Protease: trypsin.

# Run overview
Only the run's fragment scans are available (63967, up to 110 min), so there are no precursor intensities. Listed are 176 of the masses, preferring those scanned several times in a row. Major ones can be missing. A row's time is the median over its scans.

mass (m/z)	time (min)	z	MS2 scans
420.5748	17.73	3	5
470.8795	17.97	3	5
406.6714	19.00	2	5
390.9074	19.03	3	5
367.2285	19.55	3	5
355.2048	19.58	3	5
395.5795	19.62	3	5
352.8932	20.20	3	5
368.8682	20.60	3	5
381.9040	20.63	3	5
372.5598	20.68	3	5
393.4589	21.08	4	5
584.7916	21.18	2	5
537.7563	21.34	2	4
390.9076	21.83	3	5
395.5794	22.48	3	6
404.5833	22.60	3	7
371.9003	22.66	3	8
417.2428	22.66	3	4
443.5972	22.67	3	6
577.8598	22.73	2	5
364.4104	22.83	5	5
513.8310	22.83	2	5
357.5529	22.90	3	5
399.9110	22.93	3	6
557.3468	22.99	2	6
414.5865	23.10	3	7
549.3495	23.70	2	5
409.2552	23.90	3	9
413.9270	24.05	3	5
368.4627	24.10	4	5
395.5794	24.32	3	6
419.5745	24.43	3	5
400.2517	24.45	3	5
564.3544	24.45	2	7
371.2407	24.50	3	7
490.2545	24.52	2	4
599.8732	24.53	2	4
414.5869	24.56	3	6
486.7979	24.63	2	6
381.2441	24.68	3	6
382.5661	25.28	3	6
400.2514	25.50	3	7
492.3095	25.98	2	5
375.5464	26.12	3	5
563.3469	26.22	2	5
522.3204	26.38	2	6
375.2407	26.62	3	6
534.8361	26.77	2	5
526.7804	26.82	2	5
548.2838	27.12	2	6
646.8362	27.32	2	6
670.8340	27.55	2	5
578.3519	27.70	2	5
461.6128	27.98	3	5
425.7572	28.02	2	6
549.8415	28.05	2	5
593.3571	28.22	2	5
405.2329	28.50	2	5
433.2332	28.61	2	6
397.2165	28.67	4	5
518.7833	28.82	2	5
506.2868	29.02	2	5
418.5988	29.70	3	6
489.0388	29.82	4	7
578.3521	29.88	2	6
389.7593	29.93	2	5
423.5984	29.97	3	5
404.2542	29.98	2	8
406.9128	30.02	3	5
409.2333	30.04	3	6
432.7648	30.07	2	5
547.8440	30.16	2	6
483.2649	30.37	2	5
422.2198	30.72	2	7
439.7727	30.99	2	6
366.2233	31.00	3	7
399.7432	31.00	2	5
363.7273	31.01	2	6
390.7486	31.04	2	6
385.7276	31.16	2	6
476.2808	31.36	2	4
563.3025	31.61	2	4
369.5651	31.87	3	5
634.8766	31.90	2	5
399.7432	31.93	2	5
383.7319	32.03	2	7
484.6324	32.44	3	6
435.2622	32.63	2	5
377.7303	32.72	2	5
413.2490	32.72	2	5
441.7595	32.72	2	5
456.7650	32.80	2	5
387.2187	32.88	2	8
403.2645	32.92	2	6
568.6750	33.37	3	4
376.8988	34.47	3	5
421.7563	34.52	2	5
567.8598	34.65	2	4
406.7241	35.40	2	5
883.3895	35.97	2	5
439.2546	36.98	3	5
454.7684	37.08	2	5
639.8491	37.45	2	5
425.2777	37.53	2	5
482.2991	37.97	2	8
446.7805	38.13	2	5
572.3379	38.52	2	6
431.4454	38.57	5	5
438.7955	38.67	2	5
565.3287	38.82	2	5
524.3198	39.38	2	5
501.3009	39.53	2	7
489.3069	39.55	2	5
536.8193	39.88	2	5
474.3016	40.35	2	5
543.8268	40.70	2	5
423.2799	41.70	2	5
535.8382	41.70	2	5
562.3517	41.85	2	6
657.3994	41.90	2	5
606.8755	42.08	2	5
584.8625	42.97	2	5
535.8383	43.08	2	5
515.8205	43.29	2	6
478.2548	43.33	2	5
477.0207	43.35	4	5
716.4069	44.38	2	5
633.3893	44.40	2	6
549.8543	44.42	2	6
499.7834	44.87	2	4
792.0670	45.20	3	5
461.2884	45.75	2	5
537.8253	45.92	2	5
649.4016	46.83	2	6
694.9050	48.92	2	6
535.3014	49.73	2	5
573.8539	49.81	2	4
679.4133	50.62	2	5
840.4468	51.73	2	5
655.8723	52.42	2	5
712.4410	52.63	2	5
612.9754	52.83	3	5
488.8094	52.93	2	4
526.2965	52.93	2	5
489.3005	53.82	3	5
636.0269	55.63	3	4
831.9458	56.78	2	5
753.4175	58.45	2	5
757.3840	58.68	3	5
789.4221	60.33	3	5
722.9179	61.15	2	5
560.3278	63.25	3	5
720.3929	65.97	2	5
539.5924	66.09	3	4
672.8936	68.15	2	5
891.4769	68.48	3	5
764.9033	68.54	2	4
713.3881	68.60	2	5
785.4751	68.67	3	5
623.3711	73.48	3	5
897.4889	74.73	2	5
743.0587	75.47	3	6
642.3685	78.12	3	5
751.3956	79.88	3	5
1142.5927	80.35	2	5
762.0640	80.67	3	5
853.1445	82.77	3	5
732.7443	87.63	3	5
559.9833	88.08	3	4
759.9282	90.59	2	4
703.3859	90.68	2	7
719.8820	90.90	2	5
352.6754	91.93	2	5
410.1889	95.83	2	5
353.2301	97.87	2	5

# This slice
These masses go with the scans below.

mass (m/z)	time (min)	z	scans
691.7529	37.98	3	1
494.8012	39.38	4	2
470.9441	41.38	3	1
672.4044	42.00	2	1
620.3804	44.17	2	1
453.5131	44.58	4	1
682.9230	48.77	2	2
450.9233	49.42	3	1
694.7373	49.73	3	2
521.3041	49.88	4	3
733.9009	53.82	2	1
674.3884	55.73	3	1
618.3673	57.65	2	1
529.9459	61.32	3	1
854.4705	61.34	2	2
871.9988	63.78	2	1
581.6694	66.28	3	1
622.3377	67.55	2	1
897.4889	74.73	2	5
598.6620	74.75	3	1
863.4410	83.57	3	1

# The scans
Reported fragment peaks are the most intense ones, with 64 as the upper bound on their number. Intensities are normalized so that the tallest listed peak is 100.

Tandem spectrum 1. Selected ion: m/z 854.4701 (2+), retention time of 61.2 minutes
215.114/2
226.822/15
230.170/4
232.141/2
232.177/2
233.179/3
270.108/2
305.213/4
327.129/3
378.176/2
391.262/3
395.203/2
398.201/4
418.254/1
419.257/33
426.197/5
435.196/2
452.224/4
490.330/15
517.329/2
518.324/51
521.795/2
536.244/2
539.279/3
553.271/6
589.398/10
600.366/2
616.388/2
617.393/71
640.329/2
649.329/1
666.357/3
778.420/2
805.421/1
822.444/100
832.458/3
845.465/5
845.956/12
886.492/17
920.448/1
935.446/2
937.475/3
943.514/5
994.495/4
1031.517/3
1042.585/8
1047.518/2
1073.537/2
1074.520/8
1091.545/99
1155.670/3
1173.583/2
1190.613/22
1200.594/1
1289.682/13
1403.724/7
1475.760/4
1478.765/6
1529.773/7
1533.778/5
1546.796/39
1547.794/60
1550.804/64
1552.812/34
What each peak is: 232.141 (y2); 395.203 (y3); 452.224 (y4); 553.271 (y5); 666.357 (y6); 822.444 (y8); 937.475 (y9); 994.495 (y10); 1091.545 (y11); 1190.613 (y12); 1289.682 (y13); 419.257 (b1); 518.324 (b2); 617.393 (b3); 886.492 (b6); 943.514 (b7); 1042.585 (b8); 1155.670 (b9); 215.114 (y2-NH3); 378.176 (y3-NH3); 435.196 (y4-NH3); 536.244 (y5-NH3); 649.329 (y6-NH3); 805.421 (y8-NH3); 920.448 (y9-NH3); 1073.537 (y11-H2O); 1074.520 (y11-NH3); 1173.583 (y12-NH3); 600.366 (b3-NH3); 391.262 (a1); 490.330 (a2); 589.398 (a3); 845.465 (p-H2O 2+); 845.956 (p-NH3 2+); 270.108 (internal PGD); 327.129 (internal PGDG); 426.197 (internal PGDGV); 539.279 (internal PGDGVI); 305.213 (intact tag)
Interpretation: [+304.2071]-NVVPGDGVITGYGR
Reliability: confident

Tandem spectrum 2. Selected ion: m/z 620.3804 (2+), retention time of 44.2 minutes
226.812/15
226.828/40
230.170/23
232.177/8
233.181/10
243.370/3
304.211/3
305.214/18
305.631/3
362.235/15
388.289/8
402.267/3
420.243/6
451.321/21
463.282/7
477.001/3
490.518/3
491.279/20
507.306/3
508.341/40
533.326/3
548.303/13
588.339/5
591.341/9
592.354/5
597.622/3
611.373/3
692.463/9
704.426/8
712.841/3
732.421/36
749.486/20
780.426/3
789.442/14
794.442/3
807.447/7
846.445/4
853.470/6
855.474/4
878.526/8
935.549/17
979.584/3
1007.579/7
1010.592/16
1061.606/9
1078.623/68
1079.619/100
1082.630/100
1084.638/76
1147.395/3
What each peak is: 451.321 (y1); 508.341 (y2); 692.463 (y4); 749.486 (y5); 878.526 (y6); 362.235 (b1); 491.279 (b2); 548.303 (b3); 732.421 (b5); 789.442 (b6); 463.282 (a2); 704.426 (a5); 611.373 (p-H2O 2+); 305.214 (intact tag)
Interpretation: [+304.2071]-GEGALGK[+304.2071]
Reliability: likely
Lower-ranked matches: [+304.2071]-GEGAIGK[+304.2071] (unlikely)
The I/L forms fit the peaks equally well.

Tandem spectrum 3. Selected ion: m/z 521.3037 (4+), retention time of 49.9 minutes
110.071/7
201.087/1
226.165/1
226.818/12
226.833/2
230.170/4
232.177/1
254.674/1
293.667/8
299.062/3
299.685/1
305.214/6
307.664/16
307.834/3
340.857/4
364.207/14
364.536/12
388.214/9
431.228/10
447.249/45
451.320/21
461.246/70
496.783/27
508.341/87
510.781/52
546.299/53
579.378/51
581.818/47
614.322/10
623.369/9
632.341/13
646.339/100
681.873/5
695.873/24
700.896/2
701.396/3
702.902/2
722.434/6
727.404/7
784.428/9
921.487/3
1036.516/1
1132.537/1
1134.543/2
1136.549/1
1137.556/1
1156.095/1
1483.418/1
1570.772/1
What each peak is: 451.320 (y1); 226.165 (y1 2+); 508.341 (y2); 254.674 (y2 2+); 579.378 (y3); 299.685 (b3 2+); 727.404 (b4); 364.207 (b4 2+); 784.428 (b5); 921.487 (b6); 461.246 (b6 2+); 307.834 (b6 3+); 510.781 (b7 2+); 340.857 (b7 3+); 546.299 (b8 2+); 364.536 (b8 3+); 581.818 (b9 2+); 388.214 (b9 3+); 646.339 (b10 2+); 431.228 (b10 3+); 695.873 (b11 2+); 201.087 (internal AE); 110.071 (imm. H); 305.214 (intact tag)
Interpretation: [+304.2071]-GVHEGHVAAEVIAGK[+304.2071]
Reliability: confident

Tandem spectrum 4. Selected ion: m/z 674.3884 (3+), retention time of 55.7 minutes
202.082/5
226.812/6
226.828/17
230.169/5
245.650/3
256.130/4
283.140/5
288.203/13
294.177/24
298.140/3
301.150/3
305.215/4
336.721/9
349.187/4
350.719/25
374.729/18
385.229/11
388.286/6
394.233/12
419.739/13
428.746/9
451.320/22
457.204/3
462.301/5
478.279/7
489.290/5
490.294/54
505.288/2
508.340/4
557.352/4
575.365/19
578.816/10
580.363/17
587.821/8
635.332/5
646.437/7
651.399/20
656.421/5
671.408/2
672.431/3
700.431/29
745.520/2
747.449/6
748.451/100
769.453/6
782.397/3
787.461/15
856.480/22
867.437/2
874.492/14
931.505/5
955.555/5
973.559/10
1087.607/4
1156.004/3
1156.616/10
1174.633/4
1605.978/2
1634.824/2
What each peak is: 451.320 (y1); 580.363 (y2); 651.399 (y3); 748.451 (y4); 374.729 (y4 2+); 490.294 (b2); 700.431 (b4); 787.461 (b5); 874.492 (b6); 973.559 (b7); 1087.607 (b8); 1174.633 (b9); 769.453 (b5-H2O); 856.480 (b6-H2O); 955.555 (b7-H2O); 1156.616 (b9-H2O); 462.301 (a2); 672.431 (a4); 202.082 (internal NS); 283.140 (internal SVN-H2O); 298.140 (internal PAE); 301.150 (internal SVN); 305.215 (intact tag)
Interpretation: [+304.2071]-GQPLSSVNSVPAEK[+304.2071]
Reliability: confident

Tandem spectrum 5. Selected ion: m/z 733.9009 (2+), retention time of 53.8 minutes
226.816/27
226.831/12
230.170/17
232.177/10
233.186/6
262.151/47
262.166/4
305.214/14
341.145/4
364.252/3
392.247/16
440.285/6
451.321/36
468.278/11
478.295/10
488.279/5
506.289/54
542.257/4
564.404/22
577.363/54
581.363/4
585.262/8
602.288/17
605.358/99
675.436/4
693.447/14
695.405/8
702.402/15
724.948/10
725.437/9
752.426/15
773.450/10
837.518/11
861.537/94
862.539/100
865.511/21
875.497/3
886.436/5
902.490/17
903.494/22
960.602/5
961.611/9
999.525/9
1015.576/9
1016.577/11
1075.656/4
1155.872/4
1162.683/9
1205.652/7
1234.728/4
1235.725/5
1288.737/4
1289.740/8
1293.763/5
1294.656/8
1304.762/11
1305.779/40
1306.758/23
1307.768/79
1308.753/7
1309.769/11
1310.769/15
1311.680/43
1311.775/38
What each peak is: 262.151 (y2); 602.288 (y5); 886.436 (y8); 999.525 (y9); 468.278 (b1); 581.363 (b2); 695.405 (b3); 752.426 (b4); 865.511 (b5); 1205.652 (b8); 585.262 (y5-NH3); 440.285 (a1); 837.518 (a5); 305.214 (intact tag)
Interpretation: [+304.2071]-YLNGIPQDSR
Reliability: probable
Probable co-eluting peptide: [+304.2071]-SNVPAELK[+304.2071] [z=2] - 451.321 (y1); 506.289 (b2); 564.404 (y2); 605.358 (b3); 693.447 (y3); 773.450 (b5); 861.537 (y5); 902.490 (b6); 960.602 (y6); 1015.576 (b7)

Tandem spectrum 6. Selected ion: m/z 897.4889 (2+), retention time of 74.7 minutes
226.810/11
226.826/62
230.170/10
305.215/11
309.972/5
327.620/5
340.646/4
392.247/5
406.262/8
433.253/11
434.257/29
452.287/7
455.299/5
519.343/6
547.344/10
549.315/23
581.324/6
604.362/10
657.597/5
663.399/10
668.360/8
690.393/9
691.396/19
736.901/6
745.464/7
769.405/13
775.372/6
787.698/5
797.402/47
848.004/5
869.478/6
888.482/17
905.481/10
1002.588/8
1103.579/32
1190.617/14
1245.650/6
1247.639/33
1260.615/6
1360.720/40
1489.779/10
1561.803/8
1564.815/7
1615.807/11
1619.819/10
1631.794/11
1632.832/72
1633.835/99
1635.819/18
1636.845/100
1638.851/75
What each peak is: 549.315 (y4); 905.481 (y7); 1103.579 (y9); 1190.617 (y10); 1247.639 (y11); 1360.720 (y12); 434.257 (b1); 547.344 (b2); 604.362 (b3); 691.396 (b4); 1002.588 (b7); 1245.650 (b9); 775.372 (y6-NH3); 406.262 (a1); 519.343 (a2); 663.399 (a4); 888.482 (p-H2O 2+); 305.215 (intact tag)
Interpretation: [+304.2071]-ELGSPTLNENLFR
Reliability: confident

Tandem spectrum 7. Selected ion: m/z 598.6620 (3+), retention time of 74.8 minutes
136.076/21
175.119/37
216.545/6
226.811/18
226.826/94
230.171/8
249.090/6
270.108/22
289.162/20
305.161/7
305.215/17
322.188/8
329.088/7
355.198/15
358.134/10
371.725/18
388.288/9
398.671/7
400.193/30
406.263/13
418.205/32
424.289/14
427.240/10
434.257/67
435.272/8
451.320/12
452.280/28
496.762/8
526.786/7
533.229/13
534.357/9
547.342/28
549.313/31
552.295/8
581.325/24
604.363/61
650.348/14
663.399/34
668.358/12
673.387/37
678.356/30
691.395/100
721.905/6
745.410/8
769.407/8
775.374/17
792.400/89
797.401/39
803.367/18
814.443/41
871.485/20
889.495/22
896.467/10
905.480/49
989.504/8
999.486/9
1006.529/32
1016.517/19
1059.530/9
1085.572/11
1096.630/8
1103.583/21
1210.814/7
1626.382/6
Same neutral mass as scan 6, at another charge and at about the same time. The peaks in common include scan 6's b1, b2, b3, b4, y4, y7 and y9.
What each peak is: 175.119 (y1); 322.188 (y2); 435.272 (y3); 549.313 (y4); 678.356 (y5); 792.400 (y6); 905.480 (y7); 1006.529 (y8); 1103.583 (y9); 552.295 (y9 2+); 434.257 (b1); 547.342 (b2); 604.363 (b3); 691.395 (b4); 889.495 (b6); 305.161 (y2-NH3); 775.374 (y6-NH3); 989.504 (y8-NH3); 1085.572 (y9-H2O); 673.387 (b4-H2O); 871.485 (b6-H2O); 406.263 (a1); 663.399 (a4); 355.198 (internal LGSP); 358.134 (internal NEN); 305.215 (intact tag)
Interpretation: [+304.2071]-ELGSPTLNENLFR
Reliability: confident

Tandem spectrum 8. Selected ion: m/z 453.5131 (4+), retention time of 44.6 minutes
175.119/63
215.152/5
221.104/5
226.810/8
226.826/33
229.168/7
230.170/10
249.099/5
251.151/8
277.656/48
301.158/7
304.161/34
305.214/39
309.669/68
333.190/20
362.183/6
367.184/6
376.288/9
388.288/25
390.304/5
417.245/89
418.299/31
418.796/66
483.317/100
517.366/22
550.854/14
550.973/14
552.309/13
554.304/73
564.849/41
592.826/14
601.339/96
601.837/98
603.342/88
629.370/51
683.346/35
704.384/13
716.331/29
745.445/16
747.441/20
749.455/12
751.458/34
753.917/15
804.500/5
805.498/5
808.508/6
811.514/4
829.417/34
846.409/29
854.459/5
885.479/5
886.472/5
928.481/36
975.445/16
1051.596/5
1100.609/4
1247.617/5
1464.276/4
What each peak is: 175.119 (y1); 304.161 (y2); 417.245 (y3); 554.304 (y4); 277.656 (y4 2+); 683.346 (y5); 846.409 (y6); 975.445 (y7); 704.384 (y8 2+); 418.796 (b2 2+); 483.317 (b3 2+); 564.849 (b4 2+); 629.370 (b5 2+); 376.288 (a1); 251.151 (internal HL); 854.459 (internal K[+304.2071]EYE); 305.214 (intact tag)
Interpretation: [+304.2071]-VK[+304.2071]EYEHLQ[+0.9840]R
Reliability: confident

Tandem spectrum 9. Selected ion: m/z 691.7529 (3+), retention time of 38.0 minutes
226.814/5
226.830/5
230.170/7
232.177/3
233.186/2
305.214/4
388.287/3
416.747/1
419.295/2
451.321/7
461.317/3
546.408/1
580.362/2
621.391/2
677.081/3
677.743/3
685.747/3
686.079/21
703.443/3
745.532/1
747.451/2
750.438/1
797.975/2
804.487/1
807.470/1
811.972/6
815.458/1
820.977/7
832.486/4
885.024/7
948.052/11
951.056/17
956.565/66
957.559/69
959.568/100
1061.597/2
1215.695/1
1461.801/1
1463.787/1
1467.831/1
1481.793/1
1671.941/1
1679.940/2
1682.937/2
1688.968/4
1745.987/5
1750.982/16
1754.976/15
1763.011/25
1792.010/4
What each peak is: 451.321 (y1); 580.362 (y2); 621.391 (y5 2+); 750.438 (y7 2+); 461.317 (b1); 703.443 (b3); 832.486 (b4); 416.747 (b4 2+); 1061.597 (b6); 747.451 (b7 2+); 811.972 (b8 2+); 797.975 (y8-H2O 2+); 815.458 (b4-NH3); 546.408 (a2); 804.487 (a4); 685.747 (p-H2O 3+); 686.079 (p-NH3 3+); 305.214 (intact tag)
Interpretation: [+304.2071]-RIEETQK[+304.2071]EK[+304.2071]
Reliability: probable

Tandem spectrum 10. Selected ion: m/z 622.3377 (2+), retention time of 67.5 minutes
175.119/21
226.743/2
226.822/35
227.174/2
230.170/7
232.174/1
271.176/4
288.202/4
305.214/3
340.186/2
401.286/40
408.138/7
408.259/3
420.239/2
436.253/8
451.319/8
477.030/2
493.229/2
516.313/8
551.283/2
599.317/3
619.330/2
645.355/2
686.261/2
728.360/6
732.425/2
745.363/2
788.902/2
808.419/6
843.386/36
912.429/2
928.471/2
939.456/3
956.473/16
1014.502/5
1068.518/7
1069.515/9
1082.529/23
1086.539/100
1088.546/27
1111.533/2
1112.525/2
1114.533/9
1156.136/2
What each peak is: 175.119 (y1); 288.202 (y2); 401.286 (y3); 516.313 (y4); 645.355 (y5); 808.419 (y6); 436.253 (b1); 599.317 (b2); 728.360 (b3); 843.386 (b4); 956.473 (b5); 271.176 (y2-NH3); 408.259 (a1); 928.471 (a5); 408.138 (internal YQ[+0.9840]D); 305.214 (intact tag)
Interpretation: [+304.2071]-MYQ[+0.9840]DLIR
Reliability: confident

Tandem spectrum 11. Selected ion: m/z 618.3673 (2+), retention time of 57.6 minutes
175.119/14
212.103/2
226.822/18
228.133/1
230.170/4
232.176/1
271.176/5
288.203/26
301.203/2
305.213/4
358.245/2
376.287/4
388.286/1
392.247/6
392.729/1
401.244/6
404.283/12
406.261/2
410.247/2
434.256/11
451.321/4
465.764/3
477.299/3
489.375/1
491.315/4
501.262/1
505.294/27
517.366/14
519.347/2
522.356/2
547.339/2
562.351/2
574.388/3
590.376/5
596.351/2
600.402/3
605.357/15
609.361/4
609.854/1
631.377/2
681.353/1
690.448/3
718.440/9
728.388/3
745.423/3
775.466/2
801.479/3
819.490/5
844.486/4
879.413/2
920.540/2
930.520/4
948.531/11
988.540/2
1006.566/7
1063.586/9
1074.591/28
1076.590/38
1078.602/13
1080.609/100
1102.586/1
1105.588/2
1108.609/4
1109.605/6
What each peak is: 175.119 (y1); 288.203 (y2); 631.377 (y5); 745.423 (y6); 844.486 (y7); 392.247 (b1); 491.315 (b2); 605.357 (b3); 718.440 (b4); 819.490 (b5); 948.531 (b6); 271.176 (y2-NH3); 501.262 (y4-NH3); 728.388 (y6-NH3); 801.479 (b5-H2O); 930.520 (b6-H2O); 690.448 (a4); 920.540 (a6); 609.361 (p-H2O 2+); 609.854 (p-NH3 2+); 305.213 (intact tag)
Interpretation: [+304.2071]-SVNITELR
Reliability: confident

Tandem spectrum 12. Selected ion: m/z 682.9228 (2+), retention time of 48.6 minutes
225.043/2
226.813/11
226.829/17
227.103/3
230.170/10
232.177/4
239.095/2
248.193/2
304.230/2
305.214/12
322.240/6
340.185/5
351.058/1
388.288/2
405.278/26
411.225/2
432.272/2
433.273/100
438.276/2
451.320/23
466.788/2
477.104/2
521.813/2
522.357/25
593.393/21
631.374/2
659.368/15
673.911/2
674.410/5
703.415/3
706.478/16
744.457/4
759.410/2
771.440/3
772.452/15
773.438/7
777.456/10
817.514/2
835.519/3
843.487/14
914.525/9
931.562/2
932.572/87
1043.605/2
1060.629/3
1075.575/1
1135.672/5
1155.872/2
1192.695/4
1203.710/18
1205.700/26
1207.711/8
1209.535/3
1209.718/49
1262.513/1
What each peak is: 451.320 (y1); 522.357 (y2); 593.393 (y3); 706.478 (y4); 835.519 (y5); 932.572 (y6); 466.788 (y6 2+); 433.273 (b1); 659.368 (b3); 772.452 (b4); 843.487 (b5); 914.525 (b6); 817.514 (y5-H2O); 405.278 (a1); 631.374 (a3); 744.457 (a4); 673.911 (p-H2O 2+); 674.410 (p-NH3 2+); 227.103 (internal PE); 340.185 (internal PEL); 411.225 (internal PELA); 305.214 (intact tag)
Interpretation: [+304.2071]-QPELAAK[+304.2071]
Reliability: probable
Lower-ranked matches: [+304.2071]-QPEIAAK[+304.2071] (unlikely)
The I/L forms fit the peaks equally well.

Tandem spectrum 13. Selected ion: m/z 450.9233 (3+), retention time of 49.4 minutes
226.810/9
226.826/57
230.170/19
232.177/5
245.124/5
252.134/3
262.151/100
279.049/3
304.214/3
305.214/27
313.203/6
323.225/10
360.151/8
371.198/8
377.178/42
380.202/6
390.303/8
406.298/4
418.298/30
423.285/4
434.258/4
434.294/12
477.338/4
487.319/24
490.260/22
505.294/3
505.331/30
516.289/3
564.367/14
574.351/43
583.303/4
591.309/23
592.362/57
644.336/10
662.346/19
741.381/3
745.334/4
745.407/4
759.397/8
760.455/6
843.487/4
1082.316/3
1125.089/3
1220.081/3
What each peak is: 262.151 (y2); 377.178 (y3); 490.260 (y4); 591.309 (y5); 662.346 (y6); 759.397 (y7); 380.202 (y7 2+); 418.298 (b1); 505.331 (b2); 592.362 (b3); 760.455 (b5); 245.124 (y2-NH3); 360.151 (y3-NH3); 644.336 (y6-H2O); 741.381 (y7-H2O); 371.198 (y7-H2O 2+); 487.319 (b2-H2O); 574.351 (b3-H2O); 843.487 (b6-H2O); 390.303 (a1); 477.338 (a2); 564.367 (a3); 305.214 (intact tag)
Interpretation: [+304.2071]-LSSPATLN[+0.9840]SR
Reliability: confident

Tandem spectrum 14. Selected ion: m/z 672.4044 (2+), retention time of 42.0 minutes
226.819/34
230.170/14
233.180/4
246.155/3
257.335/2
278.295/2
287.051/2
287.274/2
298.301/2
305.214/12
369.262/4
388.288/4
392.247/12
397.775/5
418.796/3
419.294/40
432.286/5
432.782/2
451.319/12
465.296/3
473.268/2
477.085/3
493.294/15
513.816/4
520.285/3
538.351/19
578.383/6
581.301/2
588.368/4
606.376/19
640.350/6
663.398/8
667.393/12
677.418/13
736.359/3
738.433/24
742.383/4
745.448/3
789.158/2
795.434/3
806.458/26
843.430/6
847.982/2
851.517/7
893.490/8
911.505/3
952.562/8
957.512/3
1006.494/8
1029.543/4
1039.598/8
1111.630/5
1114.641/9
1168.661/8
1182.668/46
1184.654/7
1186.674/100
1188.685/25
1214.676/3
What each peak is: none made
Interpretation: no confident match

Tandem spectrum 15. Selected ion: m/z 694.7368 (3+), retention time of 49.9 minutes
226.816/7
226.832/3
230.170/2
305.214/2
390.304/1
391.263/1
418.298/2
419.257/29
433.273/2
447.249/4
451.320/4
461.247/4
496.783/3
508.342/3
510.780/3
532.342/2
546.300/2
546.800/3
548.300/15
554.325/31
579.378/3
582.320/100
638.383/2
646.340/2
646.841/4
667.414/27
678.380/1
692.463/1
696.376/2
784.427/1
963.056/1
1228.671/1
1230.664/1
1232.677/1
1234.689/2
The same neutral mass as scan 3, in a different charge state and at about the same time. Shared peaks include that scan's b5, b6 2+, b7 2+, b8 2+, b10 2+, y1, y2 and y3.
What each peak is: 451.320 (y1); 508.342 (y2); 579.378 (y3); 692.463 (y4); 784.427 (b5); 461.247 (b6 2+); 510.780 (b7 2+); 546.300 (b8 2+); 646.340 (b10 2+); 305.214 (intact tag)
Interpretation: [+304.2071]-GVHEGHVAAEVIAGK[+304.2071]
Reliability: probable

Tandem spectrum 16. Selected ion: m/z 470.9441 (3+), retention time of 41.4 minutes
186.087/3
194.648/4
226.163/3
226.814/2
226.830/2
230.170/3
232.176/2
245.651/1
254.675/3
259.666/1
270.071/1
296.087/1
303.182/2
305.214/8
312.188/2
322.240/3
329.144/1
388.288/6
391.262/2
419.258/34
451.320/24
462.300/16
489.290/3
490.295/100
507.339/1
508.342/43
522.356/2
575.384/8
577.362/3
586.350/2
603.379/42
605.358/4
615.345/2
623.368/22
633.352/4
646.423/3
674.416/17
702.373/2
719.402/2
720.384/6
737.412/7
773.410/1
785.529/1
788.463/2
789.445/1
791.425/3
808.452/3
What each peak is: 451.320 (y1); 226.163 (y1 2+); 508.342 (y2); 254.675 (y2 2+); 623.368 (y3); 312.188 (y3 2+); 737.412 (y4); 808.452 (y5); 419.258 (b1); 490.295 (b2); 603.379 (b3); 674.416 (b4); 788.463 (b5); 605.358 (y3-H2O); 719.402 (y4-H2O); 720.384 (y4-NH3); 791.425 (y5-NH3); 586.350 (b3-NH3); 391.262 (a1); 462.300 (a2); 575.384 (a3); 646.423 (a4); 186.087 (internal AN); 305.214 (intact tag)
Interpretation: [+304.2071]-NALANN[+0.9840]GK[+304.2071]
Reliability: confident

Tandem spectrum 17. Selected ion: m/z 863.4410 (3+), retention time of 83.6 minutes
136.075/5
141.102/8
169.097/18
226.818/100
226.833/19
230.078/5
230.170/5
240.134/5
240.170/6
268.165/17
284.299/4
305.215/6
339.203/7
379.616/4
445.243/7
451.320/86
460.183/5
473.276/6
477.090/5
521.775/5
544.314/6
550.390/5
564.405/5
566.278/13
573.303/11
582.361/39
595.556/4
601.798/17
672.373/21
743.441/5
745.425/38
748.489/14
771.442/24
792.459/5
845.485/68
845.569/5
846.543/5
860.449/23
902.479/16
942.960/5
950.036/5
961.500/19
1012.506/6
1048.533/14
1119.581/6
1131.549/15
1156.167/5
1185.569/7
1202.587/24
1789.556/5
What each peak is: 451.320 (y1); 582.361 (y2); 745.425 (y3); 860.449 (y4); 961.500 (y5); 1048.533 (y6); 473.276 (b4); 544.314 (b5); 672.373 (b6); 771.442 (b7); 902.479 (b8); 1131.549 (b10); 1202.587 (b11); 1185.569 (b11-NH3); 743.441 (a7); 141.102 (internal AP-CO); 169.097 (internal AP); 230.078 (internal ND); 240.134 (internal APA); 268.165 (internal PAV); 339.203 (internal APAV); 445.243 (internal PYIA); 460.183 (internal VMND); 573.303 (internal PYIAQ); 136.075 (imm. Y); 305.215 (intact tag)
Interpretation: VPYIAQVMNDAPAVASTDYMK[+304.2071]
Reliability: confident

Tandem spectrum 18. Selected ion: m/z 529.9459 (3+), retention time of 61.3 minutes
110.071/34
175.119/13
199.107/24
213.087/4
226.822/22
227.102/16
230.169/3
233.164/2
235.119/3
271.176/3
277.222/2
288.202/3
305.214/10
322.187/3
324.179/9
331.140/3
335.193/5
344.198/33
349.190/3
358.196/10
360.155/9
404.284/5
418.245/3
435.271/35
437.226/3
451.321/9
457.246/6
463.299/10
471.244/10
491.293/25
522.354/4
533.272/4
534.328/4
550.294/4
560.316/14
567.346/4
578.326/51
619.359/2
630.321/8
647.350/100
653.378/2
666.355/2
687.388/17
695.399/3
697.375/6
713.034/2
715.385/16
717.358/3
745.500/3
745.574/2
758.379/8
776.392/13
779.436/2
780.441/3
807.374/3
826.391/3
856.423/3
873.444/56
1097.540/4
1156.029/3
What each peak is: 175.119 (y1); 288.202 (y2); 435.271 (y3); 550.294 (y4); 647.350 (y5); 324.179 (y5 2+); 776.392 (y6); 873.444 (y7); 437.226 (y7 2+); 1097.540 (y9); 491.293 (b1); 578.326 (b2); 715.385 (b3); 358.196 (b3 2+); 471.244 (b5 2+); 271.176 (y2-NH3); 418.245 (y3-NH3); 533.272 (y4-NH3); 630.321 (y5-NH3); 758.379 (y6-H2O); 856.423 (y7-NH3); 560.316 (b2-H2O); 697.375 (b3-H2O); 349.190 (b3-H2O 2+); 463.299 (a1); 687.388 (a3); 199.107 (internal PE-CO); 213.087 (internal PD); 227.102 (internal PE); 235.119 (internal HP); 360.155 (internal PDF); 110.071 (imm. H); 305.214 (intact tag)
Interpretation: [+304.2071]-WSHPEPDFIR
Reliability: confident

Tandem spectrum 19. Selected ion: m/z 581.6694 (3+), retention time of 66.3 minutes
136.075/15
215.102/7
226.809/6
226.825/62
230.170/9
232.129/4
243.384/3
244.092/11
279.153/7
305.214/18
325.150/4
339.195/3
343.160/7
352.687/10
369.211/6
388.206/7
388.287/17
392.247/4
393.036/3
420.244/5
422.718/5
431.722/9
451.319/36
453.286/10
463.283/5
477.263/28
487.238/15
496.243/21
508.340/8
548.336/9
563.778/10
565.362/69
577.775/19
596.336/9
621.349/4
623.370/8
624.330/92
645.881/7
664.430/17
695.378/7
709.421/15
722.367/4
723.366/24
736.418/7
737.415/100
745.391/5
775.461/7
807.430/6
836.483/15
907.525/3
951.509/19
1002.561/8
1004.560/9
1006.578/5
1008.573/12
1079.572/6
What each peak is: 451.319 (y1); 565.362 (y2); 664.430 (y3); 1006.578 (y6); 477.263 (b2); 624.330 (b3); 737.415 (b4); 836.483 (b5); 951.509 (b6); 1079.572 (b7); 548.336 (y2-NH3); 775.461 (y4-NH3); 596.336 (a3); 709.421 (a4); 215.102 (internal VN[+0.9840]); 244.092 (internal N[+0.9840]Q); 343.160 (internal VN[+0.9840]Q); 305.214 (intact tag)
Interpretation: [+304.2071]-GDFIVN[+0.9840]QVNK[+304.2071]
Reliability: confident

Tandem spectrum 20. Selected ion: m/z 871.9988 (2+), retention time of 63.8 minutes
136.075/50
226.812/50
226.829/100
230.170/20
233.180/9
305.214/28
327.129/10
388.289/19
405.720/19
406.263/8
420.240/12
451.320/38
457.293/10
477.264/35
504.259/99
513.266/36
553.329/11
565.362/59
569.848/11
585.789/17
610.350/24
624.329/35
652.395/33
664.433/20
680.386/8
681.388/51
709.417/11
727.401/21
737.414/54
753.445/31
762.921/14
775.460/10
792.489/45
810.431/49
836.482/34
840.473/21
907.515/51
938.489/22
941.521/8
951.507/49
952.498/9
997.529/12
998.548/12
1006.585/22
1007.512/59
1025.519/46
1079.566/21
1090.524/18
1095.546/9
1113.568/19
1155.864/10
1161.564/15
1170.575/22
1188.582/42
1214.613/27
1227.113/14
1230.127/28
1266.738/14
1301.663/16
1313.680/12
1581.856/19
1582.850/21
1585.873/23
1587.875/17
The same neutral mass as scan 19, at another charge, but 2 min earlier. Recurring here: scan 19's b4, b5, b6, b7, y1, y2, y3 and y6.
What each peak is: 451.320 (y1); 565.362 (y2); 664.433 (y3); 792.489 (y4); 907.515 (y5); 1006.585 (y6); 1266.738 (y8); 477.264 (b2); 624.329 (b3); 737.414 (b4); 836.482 (b5); 951.507 (b6); 1079.566 (b7); 775.460 (y4-NH3); 709.417 (a4); 305.214 (intact tag)
Interpretation: [+304.2071]-GDFIVN[+0.9840]QVNK[+304.2071]
Reliability: confident

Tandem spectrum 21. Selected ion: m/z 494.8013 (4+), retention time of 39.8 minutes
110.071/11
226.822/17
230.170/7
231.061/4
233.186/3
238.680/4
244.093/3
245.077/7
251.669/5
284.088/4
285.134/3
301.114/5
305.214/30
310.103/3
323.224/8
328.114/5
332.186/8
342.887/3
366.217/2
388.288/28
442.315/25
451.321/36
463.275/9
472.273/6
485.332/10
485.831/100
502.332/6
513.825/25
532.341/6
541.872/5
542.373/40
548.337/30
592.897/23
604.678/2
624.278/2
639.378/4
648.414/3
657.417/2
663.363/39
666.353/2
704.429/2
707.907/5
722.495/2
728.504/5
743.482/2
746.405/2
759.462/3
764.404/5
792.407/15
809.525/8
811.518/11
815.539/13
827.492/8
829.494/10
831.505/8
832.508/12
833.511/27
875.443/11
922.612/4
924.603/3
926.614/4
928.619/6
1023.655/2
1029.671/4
What each peak is: 451.321 (y1); 442.315 (y2 2+); 485.831 (y3 2+); 542.373 (y4 2+); 592.897 (y5 2+); 657.417 (y6 2+); 548.337 (b2); 663.363 (b3); 332.186 (b3 2+); 792.407 (b4); 648.414 (y6-H2O 2+); 875.443 (b5-H2O); 231.061 (internal DD); 245.077 (internal DE); 305.214 (intact tag)
Interpretation: K[+304.2071]DDETLSK[+304.2071]K[+304.2071]
Reliability: probable

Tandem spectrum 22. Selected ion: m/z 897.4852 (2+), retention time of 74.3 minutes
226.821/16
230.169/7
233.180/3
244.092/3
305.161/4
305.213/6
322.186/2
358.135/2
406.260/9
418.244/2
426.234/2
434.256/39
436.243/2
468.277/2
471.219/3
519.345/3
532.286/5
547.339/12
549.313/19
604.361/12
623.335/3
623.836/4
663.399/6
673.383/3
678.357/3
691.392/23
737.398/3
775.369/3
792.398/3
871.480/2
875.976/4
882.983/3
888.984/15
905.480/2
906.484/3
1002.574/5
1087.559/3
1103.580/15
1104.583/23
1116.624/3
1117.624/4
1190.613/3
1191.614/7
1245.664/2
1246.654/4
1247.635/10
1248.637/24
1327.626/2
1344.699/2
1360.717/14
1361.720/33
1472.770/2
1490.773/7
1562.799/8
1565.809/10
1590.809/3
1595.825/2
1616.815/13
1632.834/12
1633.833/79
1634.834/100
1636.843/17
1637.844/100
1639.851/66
Same precursor as scan 6 and at about the same time. The peaks in common include scan 6's b7, b9, y4, y7, y9, y10, y11 and y12.
What each peak is: 322.186 (y2); 549.313 (y4); 678.357 (y5); 792.398 (y6); 905.480 (y7); 1103.580 (y9); 1190.613 (y10); 1247.635 (y11); 1360.717 (y12); 434.256 (b1); 547.339 (b2); 604.361 (b3); 691.392 (b4); 1002.574 (b7); 1116.624 (b8); 1245.664 (b9); 305.161 (y2-NH3); 418.244 (y3-NH3); 532.286 (y4-NH3); 775.369 (y6-NH3); 673.383 (b4-H2O); 871.480 (b6-H2O); 406.260 (a1); 519.345 (a2); 663.399 (a4); 358.135 (internal NEN); 426.234 (internal PTLN); 471.219 (internal LNEN); 305.213 (intact tag); 906.484 (y7 13C); 1117.624 (b8 13C)
Interpretation: [+304.2071]-ELGSPTLNENLFR
Reliability: confident

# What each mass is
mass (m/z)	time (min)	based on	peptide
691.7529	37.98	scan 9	[+304.2071]-RIEETQK[+304.2071]EK[+304.2071]
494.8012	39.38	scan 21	K[+304.2071]DDETLSK[+304.2071]K[+304.2071]
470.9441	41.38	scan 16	[+304.2071]-NALANN[+0.9840]GK[+304.2071]
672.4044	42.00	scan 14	unknown
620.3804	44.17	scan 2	[+304.2071]-GEGALGK[+304.2071] (I or L uncertain)
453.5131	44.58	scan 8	[+304.2071]-VK[+304.2071]EYEHLQ[+0.9840]R
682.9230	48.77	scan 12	[+304.2071]-QPELAAK[+304.2071]
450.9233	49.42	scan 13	[+304.2071]-LSSPATLN[+0.9840]SR
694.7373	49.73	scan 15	[+304.2071]-GVHEGHVAAEVIAGK[+304.2071]
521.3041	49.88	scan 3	[+304.2071]-GVHEGHVAAEVIAGK[+304.2071]
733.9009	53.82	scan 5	[+304.2071]-YLNGIPQDSR
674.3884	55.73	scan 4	[+304.2071]-GQPLSSVNSVPAEK[+304.2071]
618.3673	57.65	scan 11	[+304.2071]-SVNITELR
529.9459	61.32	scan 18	[+304.2071]-WSHPEPDFIR
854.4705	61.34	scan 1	[+304.2071]-NVVPGDGVITGYGR
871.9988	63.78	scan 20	[+304.2071]-GDFIVN[+0.9840]QVNK[+304.2071]
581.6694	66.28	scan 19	[+304.2071]-GDFIVN[+0.9840]QVNK[+304.2071]
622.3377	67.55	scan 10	[+304.2071]-MYQ[+0.9840]DLIR
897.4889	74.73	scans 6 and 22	[+304.2071]-ELGSPTLNENLFR
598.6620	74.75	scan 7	[+304.2071]-ELGSPTLNENLFR
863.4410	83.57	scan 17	VPYIAQVMNDAPAVASTDYMK[+304.2071]